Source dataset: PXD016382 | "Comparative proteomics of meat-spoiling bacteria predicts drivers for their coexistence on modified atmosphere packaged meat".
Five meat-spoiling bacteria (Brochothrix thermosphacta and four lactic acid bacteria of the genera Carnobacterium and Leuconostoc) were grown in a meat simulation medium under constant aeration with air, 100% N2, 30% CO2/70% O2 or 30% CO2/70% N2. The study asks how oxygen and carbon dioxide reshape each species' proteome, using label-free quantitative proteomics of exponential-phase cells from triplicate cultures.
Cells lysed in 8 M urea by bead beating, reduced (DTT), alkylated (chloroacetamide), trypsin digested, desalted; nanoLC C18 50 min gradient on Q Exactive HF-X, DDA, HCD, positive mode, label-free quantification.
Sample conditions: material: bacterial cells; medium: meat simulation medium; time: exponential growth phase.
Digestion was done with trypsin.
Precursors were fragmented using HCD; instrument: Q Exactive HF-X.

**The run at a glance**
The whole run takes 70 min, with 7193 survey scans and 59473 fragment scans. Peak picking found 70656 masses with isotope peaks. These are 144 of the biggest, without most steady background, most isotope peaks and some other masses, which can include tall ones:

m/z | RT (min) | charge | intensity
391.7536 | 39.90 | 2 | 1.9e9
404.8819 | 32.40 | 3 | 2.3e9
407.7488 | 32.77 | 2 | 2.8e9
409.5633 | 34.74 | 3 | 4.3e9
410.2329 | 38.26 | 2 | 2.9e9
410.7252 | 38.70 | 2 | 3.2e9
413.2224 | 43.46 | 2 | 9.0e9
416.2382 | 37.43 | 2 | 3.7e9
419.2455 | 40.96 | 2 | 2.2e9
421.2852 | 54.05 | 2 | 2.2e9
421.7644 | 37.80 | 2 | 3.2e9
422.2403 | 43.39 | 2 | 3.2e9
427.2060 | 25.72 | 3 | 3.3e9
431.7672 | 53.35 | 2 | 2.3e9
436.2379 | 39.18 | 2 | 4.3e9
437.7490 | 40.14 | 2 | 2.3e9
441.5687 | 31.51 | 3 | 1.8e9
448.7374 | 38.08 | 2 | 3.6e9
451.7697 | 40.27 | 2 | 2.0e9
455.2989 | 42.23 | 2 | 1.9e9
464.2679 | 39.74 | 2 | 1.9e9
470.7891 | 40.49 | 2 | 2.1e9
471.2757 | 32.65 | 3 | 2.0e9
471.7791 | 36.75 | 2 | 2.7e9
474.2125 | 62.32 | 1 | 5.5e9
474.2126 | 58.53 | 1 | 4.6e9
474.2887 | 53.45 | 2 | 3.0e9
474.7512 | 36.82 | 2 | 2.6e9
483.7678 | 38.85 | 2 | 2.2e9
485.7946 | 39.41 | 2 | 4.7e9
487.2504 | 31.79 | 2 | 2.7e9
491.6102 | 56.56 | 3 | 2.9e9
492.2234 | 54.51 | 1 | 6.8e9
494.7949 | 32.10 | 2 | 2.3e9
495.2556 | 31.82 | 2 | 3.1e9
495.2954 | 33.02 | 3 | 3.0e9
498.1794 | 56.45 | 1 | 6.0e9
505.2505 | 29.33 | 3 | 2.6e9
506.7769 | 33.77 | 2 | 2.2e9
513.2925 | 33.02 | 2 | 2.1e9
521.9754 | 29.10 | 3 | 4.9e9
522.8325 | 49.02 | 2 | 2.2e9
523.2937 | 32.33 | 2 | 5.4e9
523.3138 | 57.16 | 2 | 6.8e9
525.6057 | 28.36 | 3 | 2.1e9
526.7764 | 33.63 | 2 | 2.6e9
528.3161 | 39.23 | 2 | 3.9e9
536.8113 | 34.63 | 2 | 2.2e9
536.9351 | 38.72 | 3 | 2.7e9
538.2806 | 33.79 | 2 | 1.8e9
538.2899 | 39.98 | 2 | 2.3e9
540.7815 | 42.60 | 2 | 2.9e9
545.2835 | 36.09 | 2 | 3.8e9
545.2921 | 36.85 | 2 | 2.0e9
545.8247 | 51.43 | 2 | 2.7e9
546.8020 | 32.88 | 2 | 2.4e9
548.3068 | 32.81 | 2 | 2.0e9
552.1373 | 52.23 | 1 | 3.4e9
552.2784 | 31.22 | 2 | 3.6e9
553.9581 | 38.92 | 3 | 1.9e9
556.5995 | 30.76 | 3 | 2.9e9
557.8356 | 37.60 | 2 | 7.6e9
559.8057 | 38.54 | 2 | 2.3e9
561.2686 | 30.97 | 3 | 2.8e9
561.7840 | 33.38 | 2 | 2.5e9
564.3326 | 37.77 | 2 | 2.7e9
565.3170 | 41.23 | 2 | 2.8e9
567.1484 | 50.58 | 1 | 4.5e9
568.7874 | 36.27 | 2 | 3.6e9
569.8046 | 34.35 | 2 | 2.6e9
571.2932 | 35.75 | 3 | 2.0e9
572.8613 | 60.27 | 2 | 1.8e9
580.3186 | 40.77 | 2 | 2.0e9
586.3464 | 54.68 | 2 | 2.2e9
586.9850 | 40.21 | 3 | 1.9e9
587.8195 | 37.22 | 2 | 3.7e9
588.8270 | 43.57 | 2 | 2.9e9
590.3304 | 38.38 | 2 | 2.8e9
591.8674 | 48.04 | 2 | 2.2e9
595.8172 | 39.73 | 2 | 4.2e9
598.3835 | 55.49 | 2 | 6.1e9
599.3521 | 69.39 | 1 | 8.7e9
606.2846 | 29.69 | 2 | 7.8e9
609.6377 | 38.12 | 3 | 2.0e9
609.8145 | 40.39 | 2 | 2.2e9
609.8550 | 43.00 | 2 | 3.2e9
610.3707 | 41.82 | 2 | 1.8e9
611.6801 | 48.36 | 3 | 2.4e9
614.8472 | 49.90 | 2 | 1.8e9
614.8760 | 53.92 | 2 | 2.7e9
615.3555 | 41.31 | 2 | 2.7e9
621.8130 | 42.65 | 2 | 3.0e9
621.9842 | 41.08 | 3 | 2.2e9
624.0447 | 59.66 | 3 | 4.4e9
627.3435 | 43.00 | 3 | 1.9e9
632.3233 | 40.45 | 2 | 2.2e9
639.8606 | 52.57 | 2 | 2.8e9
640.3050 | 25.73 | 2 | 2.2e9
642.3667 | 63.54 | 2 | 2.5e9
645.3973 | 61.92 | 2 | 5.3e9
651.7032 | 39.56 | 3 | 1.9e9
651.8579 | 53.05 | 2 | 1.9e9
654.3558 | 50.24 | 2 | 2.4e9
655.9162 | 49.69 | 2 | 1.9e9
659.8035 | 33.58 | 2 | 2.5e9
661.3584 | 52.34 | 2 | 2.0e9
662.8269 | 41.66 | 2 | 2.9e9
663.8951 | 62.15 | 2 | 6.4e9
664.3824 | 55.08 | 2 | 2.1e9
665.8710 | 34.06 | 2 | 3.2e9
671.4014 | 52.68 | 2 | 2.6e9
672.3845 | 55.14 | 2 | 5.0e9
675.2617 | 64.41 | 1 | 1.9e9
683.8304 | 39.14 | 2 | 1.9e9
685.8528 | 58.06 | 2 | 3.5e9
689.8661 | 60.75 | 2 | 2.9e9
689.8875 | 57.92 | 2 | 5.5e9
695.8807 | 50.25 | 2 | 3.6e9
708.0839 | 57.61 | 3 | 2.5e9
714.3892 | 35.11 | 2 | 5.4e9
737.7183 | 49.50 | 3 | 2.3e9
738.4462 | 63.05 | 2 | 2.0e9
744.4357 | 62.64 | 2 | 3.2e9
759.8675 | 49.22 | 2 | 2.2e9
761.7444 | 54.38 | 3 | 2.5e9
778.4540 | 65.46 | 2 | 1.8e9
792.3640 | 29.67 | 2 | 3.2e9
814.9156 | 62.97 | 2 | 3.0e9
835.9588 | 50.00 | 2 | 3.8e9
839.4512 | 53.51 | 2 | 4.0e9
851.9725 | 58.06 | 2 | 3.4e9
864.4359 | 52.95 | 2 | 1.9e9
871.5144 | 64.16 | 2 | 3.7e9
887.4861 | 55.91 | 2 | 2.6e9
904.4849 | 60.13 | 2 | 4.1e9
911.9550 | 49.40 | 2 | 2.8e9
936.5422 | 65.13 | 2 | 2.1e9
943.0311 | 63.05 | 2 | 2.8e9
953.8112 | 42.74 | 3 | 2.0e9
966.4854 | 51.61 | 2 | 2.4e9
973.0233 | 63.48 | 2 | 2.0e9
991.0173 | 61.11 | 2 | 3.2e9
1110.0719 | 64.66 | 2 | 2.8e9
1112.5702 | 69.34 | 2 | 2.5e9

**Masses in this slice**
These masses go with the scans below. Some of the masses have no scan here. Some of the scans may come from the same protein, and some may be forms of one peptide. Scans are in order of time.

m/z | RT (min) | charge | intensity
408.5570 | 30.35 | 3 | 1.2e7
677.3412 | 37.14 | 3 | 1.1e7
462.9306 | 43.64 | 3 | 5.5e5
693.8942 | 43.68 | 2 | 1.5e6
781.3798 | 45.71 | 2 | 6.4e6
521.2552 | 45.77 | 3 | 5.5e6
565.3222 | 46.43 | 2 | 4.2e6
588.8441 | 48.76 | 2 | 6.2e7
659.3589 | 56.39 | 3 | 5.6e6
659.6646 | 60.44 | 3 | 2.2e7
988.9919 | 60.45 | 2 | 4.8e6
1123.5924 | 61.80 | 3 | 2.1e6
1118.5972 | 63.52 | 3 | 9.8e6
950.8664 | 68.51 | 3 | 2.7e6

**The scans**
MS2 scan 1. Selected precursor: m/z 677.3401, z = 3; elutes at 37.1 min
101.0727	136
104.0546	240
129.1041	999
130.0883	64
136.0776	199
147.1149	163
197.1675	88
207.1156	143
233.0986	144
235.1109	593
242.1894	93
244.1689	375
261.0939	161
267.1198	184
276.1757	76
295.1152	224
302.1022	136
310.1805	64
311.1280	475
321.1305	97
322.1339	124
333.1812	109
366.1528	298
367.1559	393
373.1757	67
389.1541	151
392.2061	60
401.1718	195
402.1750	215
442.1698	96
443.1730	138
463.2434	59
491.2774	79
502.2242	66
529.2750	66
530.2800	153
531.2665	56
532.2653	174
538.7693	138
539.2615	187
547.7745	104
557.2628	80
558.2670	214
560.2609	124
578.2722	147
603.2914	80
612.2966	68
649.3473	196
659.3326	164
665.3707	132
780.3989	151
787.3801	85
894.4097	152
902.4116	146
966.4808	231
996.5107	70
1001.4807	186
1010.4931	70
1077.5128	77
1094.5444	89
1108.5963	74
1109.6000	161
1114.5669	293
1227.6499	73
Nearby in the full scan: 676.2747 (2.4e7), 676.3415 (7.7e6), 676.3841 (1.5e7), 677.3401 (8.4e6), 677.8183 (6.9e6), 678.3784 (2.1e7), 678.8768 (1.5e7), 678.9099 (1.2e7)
Assigned peaks:
147.1149	y1+
310.1805	y2+
1010.4931	y9+
894.4097	y15++
242.1894	b2+
129.1041	y1-H2O+
130.0883	y1-NH3+
101.0727	imm. Q
136.0776	imm. Y
Peptide: IKYDSHQFSSDNSPLYK as its M+1 isotope [favoured, 75%]

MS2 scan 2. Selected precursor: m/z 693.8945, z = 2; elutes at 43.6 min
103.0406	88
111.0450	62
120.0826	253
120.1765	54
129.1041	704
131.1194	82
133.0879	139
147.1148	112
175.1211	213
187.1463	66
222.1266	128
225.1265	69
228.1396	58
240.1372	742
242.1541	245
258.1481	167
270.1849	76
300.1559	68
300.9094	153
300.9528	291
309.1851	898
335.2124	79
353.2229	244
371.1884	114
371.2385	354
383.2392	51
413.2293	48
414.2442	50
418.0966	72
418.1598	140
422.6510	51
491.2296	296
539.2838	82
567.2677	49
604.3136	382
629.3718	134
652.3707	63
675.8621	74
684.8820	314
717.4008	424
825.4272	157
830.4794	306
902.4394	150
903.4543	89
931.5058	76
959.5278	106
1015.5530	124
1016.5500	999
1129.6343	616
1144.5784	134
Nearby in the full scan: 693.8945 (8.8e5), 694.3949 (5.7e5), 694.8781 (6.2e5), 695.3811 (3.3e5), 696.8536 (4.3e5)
Assigned peaks:
175.1211	y1+
491.2296	y4+
604.3136	y5+
717.4008	y6+
830.4794	y7+
959.5278	y8+
1016.5500	y9+
1129.6343	y10+
629.3718	y11++
258.1481	b2+
240.1372	b2-H2O+
353.2229	b3-H2O+
539.2838	b5-H2O+
652.3707	b6-H2O+
684.8820	precursor-H2O++
Peptide: EKIGELLLSNDR [secure, 99%]

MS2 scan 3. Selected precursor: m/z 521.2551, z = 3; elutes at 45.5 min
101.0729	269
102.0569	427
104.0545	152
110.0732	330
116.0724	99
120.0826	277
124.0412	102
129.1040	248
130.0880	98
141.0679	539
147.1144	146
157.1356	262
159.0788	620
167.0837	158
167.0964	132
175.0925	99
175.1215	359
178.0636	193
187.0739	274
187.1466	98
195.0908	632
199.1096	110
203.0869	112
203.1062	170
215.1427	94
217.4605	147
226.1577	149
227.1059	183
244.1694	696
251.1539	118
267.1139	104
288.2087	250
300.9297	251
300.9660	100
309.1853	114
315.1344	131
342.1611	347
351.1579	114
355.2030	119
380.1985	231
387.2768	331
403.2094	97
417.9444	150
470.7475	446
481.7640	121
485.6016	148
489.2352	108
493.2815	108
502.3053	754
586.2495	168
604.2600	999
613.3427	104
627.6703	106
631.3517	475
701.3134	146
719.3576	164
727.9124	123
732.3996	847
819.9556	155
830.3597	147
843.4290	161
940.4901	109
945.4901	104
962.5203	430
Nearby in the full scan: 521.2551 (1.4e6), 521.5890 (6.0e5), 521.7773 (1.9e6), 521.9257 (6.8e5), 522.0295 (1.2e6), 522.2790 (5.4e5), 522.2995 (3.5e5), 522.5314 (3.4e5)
Assigned peaks:
175.1215	y1+
288.2087	y2+
387.2768	y3+
502.3053	y4+
631.3517	y5+
732.3996	y6+
195.0908	b2+
342.1611	b3+
489.2352	b4+
604.2600	b5+
701.3134	b6+
351.1579	b6++
830.3597	b7+
613.3427	y5-H2O+
843.4290	y7-H2O+
940.4901	y8-H2O+
470.7475	y8-H2O++
586.2495	b5-H2O+
167.0964	a2+
199.1096	int. PE-CO
227.1059	int. PE
102.0569	imm. E
110.0732	imm. H
120.0826	imm. F
Peptide: GHFFDPETEDVIR [secure, 99%]

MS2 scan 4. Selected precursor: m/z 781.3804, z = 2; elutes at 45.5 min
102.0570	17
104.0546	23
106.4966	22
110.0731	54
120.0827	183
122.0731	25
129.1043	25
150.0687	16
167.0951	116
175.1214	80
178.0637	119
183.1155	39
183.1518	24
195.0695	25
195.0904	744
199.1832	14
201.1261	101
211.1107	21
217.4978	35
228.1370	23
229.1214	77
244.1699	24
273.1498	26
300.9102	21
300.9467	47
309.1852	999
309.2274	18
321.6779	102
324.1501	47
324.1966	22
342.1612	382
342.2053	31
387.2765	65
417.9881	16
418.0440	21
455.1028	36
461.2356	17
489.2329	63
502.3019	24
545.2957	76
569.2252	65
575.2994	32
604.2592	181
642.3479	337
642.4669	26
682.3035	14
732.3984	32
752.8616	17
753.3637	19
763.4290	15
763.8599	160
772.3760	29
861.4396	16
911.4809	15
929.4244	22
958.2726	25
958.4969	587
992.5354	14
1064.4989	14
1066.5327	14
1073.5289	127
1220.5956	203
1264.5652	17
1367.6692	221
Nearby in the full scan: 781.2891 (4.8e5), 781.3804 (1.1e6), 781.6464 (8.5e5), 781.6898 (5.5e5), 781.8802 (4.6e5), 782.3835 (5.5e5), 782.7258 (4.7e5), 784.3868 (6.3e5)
Same neutral mass as scan 3, in a different charge state and at about the same time. The peaks in common include scan 3's b2+, b3+, b4+, b5+, y1+, y3+, y4+ and y6+.
Assigned peaks:
175.1214	y1+
387.2765	y3+
502.3019	y4+
732.3984	y6+
861.4396	y7+
958.4969	y8+
1073.5289	y9+
1220.5956	y10+
1367.6692	y11+
752.8616	y12++
195.0904	b2+
342.1612	b3+
489.2329	b4+
604.2592	b5+
324.1501	b3-H2O+
167.0951	a2+
461.2356	a4+
772.3760	precursor-H2O++
102.0570	imm. E
110.0731	imm. H
120.0827	imm. F
753.3637	y12++ isotope
Peptide: GHFFDPETEDVIR [secure, 99%]

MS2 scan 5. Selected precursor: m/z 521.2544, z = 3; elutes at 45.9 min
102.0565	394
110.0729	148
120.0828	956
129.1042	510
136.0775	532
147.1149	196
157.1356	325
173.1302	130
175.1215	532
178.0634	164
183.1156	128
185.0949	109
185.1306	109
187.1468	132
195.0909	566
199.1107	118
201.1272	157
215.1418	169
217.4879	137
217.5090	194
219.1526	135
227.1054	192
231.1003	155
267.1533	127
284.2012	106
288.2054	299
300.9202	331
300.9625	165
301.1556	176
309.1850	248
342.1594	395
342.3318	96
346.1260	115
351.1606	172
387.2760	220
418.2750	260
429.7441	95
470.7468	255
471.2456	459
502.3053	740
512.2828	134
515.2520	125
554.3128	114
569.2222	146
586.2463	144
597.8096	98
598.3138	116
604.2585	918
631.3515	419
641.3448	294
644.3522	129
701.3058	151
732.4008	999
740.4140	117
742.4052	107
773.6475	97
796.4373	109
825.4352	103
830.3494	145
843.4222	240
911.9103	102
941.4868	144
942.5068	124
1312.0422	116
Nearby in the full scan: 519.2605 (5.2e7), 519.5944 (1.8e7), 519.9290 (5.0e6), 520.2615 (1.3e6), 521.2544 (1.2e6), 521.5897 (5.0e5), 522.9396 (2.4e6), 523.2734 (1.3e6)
The same precursor as scan 3 and at about the same time. Shared peaks include that scan's b6++, b7+, y1+, y2+, y3+, y4+, y5+ and y6+.
Assigned peaks:
175.1215	y1+
288.2054	y2+
387.2760	y3+
502.3053	y4+
631.3515	y5+
732.4008	y6+
195.0909	b2+
342.1594	b3+
604.2585	b5+
701.3058	b6+
351.1606	b6++
830.3494	b7+
843.4222	y7-H2O+
941.4868	y8-NH3+
470.7468	y8-H2O++
471.2456	y8-NH3++
586.2463	b5-H2O+
515.2520	precursor-H2O+++
199.1107	int. PE-CO
227.1054	int. PE
231.1003	int. ET
346.1260	int. TED
102.0565	imm. E
110.0729	imm. H
120.0828	imm. F
Peptide: GHFFDPETEDVIR [secure, 99%]

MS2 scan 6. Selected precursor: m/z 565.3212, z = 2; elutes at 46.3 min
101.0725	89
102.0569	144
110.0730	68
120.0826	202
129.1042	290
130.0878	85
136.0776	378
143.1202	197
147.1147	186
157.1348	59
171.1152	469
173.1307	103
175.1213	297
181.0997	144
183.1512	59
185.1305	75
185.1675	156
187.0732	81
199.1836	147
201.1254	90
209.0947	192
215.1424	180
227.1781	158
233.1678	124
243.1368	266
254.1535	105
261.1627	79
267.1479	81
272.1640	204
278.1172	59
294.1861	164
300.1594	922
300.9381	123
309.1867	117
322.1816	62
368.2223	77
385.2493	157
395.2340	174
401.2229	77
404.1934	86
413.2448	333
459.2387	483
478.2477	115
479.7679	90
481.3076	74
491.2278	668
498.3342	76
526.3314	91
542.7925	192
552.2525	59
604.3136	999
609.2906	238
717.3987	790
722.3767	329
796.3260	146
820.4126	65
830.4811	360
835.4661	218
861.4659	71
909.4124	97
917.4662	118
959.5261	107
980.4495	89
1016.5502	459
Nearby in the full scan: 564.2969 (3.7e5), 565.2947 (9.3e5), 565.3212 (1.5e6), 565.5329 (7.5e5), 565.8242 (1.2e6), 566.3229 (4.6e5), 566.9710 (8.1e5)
Compared with scan 2, this peptide measures about 257.15 Da lighter. The peaks in common include that scan's y1+, y4+, y5+, y6+, y7+, y8+ and y9+.
Assigned peaks:
175.1213	y1+
404.1934	y3+
491.2278	y4+
604.3136	y5+
717.3987	y6+
830.4811	y7+
959.5261	y8+
1016.5502	y9+
171.1152	b2+
300.1594	b3+
413.2448	b4+
526.3314	b5+
395.2340	b4-H2O+
143.1202	a2+
272.1640	a3+
385.2493	a4+
498.3342	a5+
173.1307	int. LS-CO
187.0732	int. GE
199.1836	int. LL-CO
201.1254	int. LS
215.1424	int. EL-CO
227.1781	int. LL
243.1368	int. EL
102.0569	imm. E
Peptide: IGELLLSNDR [secure, 99%]

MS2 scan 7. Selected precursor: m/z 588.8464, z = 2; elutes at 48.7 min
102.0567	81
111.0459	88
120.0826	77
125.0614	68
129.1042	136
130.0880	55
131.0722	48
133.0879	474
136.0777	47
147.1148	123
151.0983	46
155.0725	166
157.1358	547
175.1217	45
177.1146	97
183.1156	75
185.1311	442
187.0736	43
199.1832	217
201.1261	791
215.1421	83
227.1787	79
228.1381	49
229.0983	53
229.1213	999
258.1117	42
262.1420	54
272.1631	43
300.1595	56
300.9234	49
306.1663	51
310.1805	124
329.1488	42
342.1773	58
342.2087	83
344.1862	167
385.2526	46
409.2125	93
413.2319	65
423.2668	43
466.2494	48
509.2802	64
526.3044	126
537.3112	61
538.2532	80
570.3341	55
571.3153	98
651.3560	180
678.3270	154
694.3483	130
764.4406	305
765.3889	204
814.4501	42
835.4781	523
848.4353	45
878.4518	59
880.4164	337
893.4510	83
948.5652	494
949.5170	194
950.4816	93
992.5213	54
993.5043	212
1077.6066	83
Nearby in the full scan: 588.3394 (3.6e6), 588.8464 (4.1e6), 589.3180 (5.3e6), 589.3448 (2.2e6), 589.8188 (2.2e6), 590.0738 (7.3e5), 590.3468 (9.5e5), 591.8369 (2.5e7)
Assigned peaks:
147.1148	y1+
310.1805	y2+
423.2668	y3+
537.3112	y4+
651.3560	y5+
764.4406	y6+
835.4781	y7+
948.5652	y8+
1077.6066	y9+
229.1213	b2+
342.2087	b3+
129.1042	y1-H2O+
130.0880	y1-NH3+
201.1261	a2+
157.1358	int. IA-CO
185.1311	int. IA
228.1381	int. LN
229.0983	int. NN
102.0567	imm. E
136.0777	imm. Y
Peptide: VEIALNNIYK [probable, 90%]

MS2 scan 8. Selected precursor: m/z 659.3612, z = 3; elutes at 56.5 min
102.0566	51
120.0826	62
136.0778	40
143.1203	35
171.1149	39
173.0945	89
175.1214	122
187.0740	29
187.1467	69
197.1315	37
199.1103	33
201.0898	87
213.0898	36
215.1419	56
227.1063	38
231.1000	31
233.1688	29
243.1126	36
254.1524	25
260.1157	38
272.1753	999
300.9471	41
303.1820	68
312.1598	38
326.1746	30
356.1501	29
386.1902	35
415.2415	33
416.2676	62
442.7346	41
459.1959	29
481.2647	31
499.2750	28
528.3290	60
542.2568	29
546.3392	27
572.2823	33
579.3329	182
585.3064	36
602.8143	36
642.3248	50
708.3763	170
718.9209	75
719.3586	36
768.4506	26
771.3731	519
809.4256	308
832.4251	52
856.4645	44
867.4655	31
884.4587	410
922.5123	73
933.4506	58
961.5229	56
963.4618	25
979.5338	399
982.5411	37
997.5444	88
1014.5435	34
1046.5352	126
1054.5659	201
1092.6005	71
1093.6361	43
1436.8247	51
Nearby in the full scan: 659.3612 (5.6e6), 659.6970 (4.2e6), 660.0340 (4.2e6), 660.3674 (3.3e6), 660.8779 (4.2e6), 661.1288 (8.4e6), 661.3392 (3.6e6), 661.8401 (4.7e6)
Assigned peaks:
175.1214	y1+
303.1820	y2+
416.2676	y3+
579.3329	y4+
708.3763	y5+
809.4256	y6+
922.5123	y7+
979.5338	y8+
585.3064	b5+
642.3248	b6+
771.3731	b7+
386.1902	b7++
884.4587	b8+
442.7346	b8++
997.5444	b9+
499.2750	b9++
1054.5659	b10+
961.5229	y8-H2O+
481.2647	y8-H2O++
120.0826	b2-NH3++
856.4645	a8+
143.1203	int. LG-CO
171.1149	int. LG
173.0945	int. EA-CO
187.0740	int. GE
187.1467	int. LT-CO
197.1315	int. LT-H2O
201.0898	int. EA
213.0898	int. TE-H2O
215.1419	int. LT
231.1000	int. TE
102.0566	imm. E
136.0778	imm. Y
Peptide: RVEEAGEILGLTEYLQR [secure, 99%]

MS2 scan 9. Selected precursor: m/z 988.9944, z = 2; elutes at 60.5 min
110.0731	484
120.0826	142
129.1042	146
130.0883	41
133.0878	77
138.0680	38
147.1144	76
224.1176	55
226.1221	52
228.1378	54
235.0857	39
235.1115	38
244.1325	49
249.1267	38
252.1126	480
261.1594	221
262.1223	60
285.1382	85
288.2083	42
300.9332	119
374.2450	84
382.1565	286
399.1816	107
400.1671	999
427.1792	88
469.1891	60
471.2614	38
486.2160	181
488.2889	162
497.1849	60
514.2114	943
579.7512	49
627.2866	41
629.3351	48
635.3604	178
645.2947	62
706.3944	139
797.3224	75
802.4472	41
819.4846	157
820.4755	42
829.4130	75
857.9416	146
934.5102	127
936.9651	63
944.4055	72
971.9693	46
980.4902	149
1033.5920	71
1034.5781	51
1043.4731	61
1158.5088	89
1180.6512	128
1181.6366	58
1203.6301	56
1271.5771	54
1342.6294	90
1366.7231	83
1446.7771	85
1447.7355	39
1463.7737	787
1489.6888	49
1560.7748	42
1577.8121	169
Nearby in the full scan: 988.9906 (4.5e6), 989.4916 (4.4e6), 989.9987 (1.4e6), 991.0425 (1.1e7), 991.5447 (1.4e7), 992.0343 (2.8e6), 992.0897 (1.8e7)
Assigned peaks:
147.1144	y1+
261.1594	y2+
374.2450	y3+
488.2889	y4+
635.3604	y5+
706.3944	y6+
819.4846	y7+
934.5102	y8+
1033.5920	y9+
1180.6512	y10+
1366.7231	y12+
1463.7737	y13+
1577.8121	y14+
857.9416	y15++
400.1671	b3+
514.2114	b4+
944.4055	b8+
1043.4731	b9+
1158.5088	b10+
579.7512	b10++
1271.5771	b11+
1342.6294	b12+
1489.6888	b13+
129.1042	y1-H2O+
130.0883	y1-NH3+
244.1325	y2-NH3+
471.2614	y4-NH3+
802.4472	y7-NH3+
1560.7748	y14-NH3+
382.1565	b3-H2O+
497.1849	b4-NH3+
627.2866	b11-H2O++
235.1115	a2+
486.2160	a4+
224.1176	int. HN-CO
228.1378	int. NL
252.1126	int. HN
262.1223	int. FN
285.1382	int. FH
399.1816	int. FHN
645.2947	int. PGEFVD
110.0731	imm. H
120.0826	imm. F
Peptide: DFHNPGEFVDLAFNLNK [secure, 99%]

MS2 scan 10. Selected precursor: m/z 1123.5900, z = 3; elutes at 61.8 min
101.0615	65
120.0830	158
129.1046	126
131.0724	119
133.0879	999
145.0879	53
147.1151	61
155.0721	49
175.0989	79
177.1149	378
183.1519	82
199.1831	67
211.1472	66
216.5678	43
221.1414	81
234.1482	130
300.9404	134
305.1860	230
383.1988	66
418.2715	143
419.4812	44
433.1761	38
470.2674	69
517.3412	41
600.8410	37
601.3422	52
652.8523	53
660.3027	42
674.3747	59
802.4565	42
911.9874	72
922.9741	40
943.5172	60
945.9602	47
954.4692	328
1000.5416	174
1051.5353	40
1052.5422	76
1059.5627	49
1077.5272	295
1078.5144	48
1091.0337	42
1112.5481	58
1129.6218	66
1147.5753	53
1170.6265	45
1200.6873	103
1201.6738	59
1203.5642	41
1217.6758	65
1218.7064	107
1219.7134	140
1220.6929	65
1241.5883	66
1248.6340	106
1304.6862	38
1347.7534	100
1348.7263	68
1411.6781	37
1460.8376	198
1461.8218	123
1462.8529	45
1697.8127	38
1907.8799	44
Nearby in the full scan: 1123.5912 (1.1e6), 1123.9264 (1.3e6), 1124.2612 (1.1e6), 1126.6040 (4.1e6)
Assigned peaks:
147.1151	y1+
234.1482	y2+
305.1860	y3+
418.2715	y4+
517.3412	y5+
943.5172	y9+
1000.5416	y10+
1147.5753	y11+
1248.6340	y12+
1411.6781	y13+
1697.8127	y16+
954.4692	y18++
802.4565	b7+
1129.6218	b10+
1200.6873	b11+
600.8410	b11++
1347.7534	b12+
674.3747	b12++
1460.8376	b13+
129.1046	y1-H2O+
945.9602	y18-NH3++
199.1831	a2+
383.1988	int. PIGD
660.3027	int. PIGDNY
120.0830	imm. F
601.3422	b11++ isotope
Peptide: LIGEFNKIDVAFLPIGDNYTM[Oxidation]GPEEAVIASK as its M+1 isotope [secure, 98%]

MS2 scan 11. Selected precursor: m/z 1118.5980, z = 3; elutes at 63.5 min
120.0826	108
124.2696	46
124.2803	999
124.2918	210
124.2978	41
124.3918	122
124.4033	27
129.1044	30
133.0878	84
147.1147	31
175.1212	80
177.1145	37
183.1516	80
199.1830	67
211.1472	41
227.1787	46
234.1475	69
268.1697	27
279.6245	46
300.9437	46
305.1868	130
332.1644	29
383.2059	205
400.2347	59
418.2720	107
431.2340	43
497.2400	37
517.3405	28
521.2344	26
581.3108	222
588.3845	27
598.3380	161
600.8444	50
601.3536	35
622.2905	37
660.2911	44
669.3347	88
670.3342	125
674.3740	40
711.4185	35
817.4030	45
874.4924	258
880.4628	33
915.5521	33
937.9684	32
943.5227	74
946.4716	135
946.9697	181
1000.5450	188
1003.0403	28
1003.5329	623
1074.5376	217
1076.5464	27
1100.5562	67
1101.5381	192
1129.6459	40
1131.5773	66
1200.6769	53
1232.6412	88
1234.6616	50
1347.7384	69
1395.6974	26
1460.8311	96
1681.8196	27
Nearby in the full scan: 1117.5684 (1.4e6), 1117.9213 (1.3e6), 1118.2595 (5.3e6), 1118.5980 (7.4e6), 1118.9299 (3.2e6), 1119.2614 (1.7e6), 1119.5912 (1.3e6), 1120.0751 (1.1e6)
Assigned peaks:
147.1147	y1+
234.1475	y2+
305.1868	y3+
418.2720	y4+
517.3405	y5+
588.3845	y6+
943.5227	y9+
1000.5450	y10+
1131.5773	y11+
1232.6412	y12+
1395.6974	y13+
946.4716	y18++
1076.5464	y20++
227.1787	b2+
1129.6459	b10+
1200.6769	b11+
600.8444	b11++
1347.7384	b12+
674.3740	b12++
1460.8311	b13+
129.1044	y1-H2O+
199.1830	a2+
268.1697	int. PIG
497.2400	int. PIGDN
120.0826	imm. F
946.9697	y18++ isotope
Peptide: LIGEFNKIDVAFLPIGDNYTMGPEEAVIASK as its M+2 isotope [secure, 99%]

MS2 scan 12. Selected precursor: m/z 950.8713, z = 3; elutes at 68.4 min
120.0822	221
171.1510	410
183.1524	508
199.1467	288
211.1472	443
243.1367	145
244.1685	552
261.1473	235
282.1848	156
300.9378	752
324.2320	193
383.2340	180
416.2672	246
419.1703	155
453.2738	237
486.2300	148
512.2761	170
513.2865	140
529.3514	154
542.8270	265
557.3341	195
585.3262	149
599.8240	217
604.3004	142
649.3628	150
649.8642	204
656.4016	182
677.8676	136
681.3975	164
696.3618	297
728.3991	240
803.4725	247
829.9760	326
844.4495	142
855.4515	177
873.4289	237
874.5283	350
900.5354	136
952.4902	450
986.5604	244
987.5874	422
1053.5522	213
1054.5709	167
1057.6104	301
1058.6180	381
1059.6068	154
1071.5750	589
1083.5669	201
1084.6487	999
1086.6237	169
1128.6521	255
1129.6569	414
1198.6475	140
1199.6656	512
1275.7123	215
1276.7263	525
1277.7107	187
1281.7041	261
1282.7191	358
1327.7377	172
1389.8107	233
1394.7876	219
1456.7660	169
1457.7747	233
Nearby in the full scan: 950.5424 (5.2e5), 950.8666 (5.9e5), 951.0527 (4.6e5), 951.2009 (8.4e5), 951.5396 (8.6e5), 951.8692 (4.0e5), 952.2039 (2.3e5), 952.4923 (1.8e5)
Assigned peaks:
244.1685	y2+
557.3341	y5+
656.4016	y6+
803.4725	y7+
987.5874	y9+
1084.6487	y10+
542.8270	y10++
1199.6656	y11+
1327.7377	y12+
1456.7660	y13+
199.1467	b2+
1071.5750	b9+
1281.7041	b11+
1394.7876	b12+
1053.5522	b9-H2O+
171.1510	a2+
282.1848	int. PIA
324.2320	int. PLI
453.2738	int. PLIE
696.3618	int. PLIEQD
120.0822	imm. F
1457.7747	y13+ isotope
Peptide: VVPIHYNTFPLIEQDPIAFVEALPK [secure, 99%]

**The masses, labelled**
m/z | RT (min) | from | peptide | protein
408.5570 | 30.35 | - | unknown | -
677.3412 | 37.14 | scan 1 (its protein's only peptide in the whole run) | IKYDSHQFSSDNSPLYK as its M+1 isotope (uncertain) | ABC transporter permease (A0A2R8A237), if the peptide is right (rests on one peptide)
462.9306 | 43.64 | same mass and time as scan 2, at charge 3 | EKIGELLLSNDR | Uncharacterized protein (A0A7Z8CYB9)
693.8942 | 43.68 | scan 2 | EKIGELLLSNDR | Uncharacterized protein (A0A7Z8CYB9)
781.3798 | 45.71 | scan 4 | GHFFDPETEDVIR | ugpC
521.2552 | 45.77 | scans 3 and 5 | GHFFDPETEDVIR | ugpC
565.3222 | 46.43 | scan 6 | IGELLLSNDR | Uncharacterized protein (A0A7Z8CYB9)
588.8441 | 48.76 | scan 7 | VEIALNNIYK | ugpC
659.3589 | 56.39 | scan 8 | RVEEAGEILGLTEYLQR | ugpC
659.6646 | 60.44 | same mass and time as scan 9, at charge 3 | DFHNPGEFVDLAFNLNK | ugpC
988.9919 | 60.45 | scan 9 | DFHNPGEFVDLAFNLNK | ugpC
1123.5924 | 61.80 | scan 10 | LIGEFNKIDVAFLPIGDNYTM[Oxidation]GPEEAVIASK as its M+1 isotope | UPF0173 metal-dependent hydrolase CKN69_12345 (A0A5F0MD53)
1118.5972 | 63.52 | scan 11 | LIGEFNKIDVAFLPIGDNYTMGPEEAVIASK as its M+2 isotope | UPF0173 metal-dependent hydrolase CKN69_12345 (A0A5F0MD53)
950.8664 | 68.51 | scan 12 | VVPIHYNTFPLIEQDPIAFVEALPK | UPF0173 metal-dependent hydrolase CKN69_12345 (A0A5F0MD53)

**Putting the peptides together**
- Scans 2 and 6: 2 peptides of Uncharacterized protein (CKN69_07780, A0A7Z8CYB9). These scans cover residues 56-67 of its 95 residues.
- Scans 3, 4, 5, 7, 8 and 9: 4 peptides of Sn-glycerol-3-phosphate ABC transporter ATP-binding protein UgpC (ugpC, A0AAW8RAK7). These scans cover residues 2-11, 115-131 and 338-367 of its 367 residues.
- Scans 10, 11 and 12: 2 peptides of UPF0173 metal-dependent hydrolase CKN69_12345 (CKN69_12345, A0A5F0MD53). These scans cover residues 151-181 and 188-212 of its 226 residues.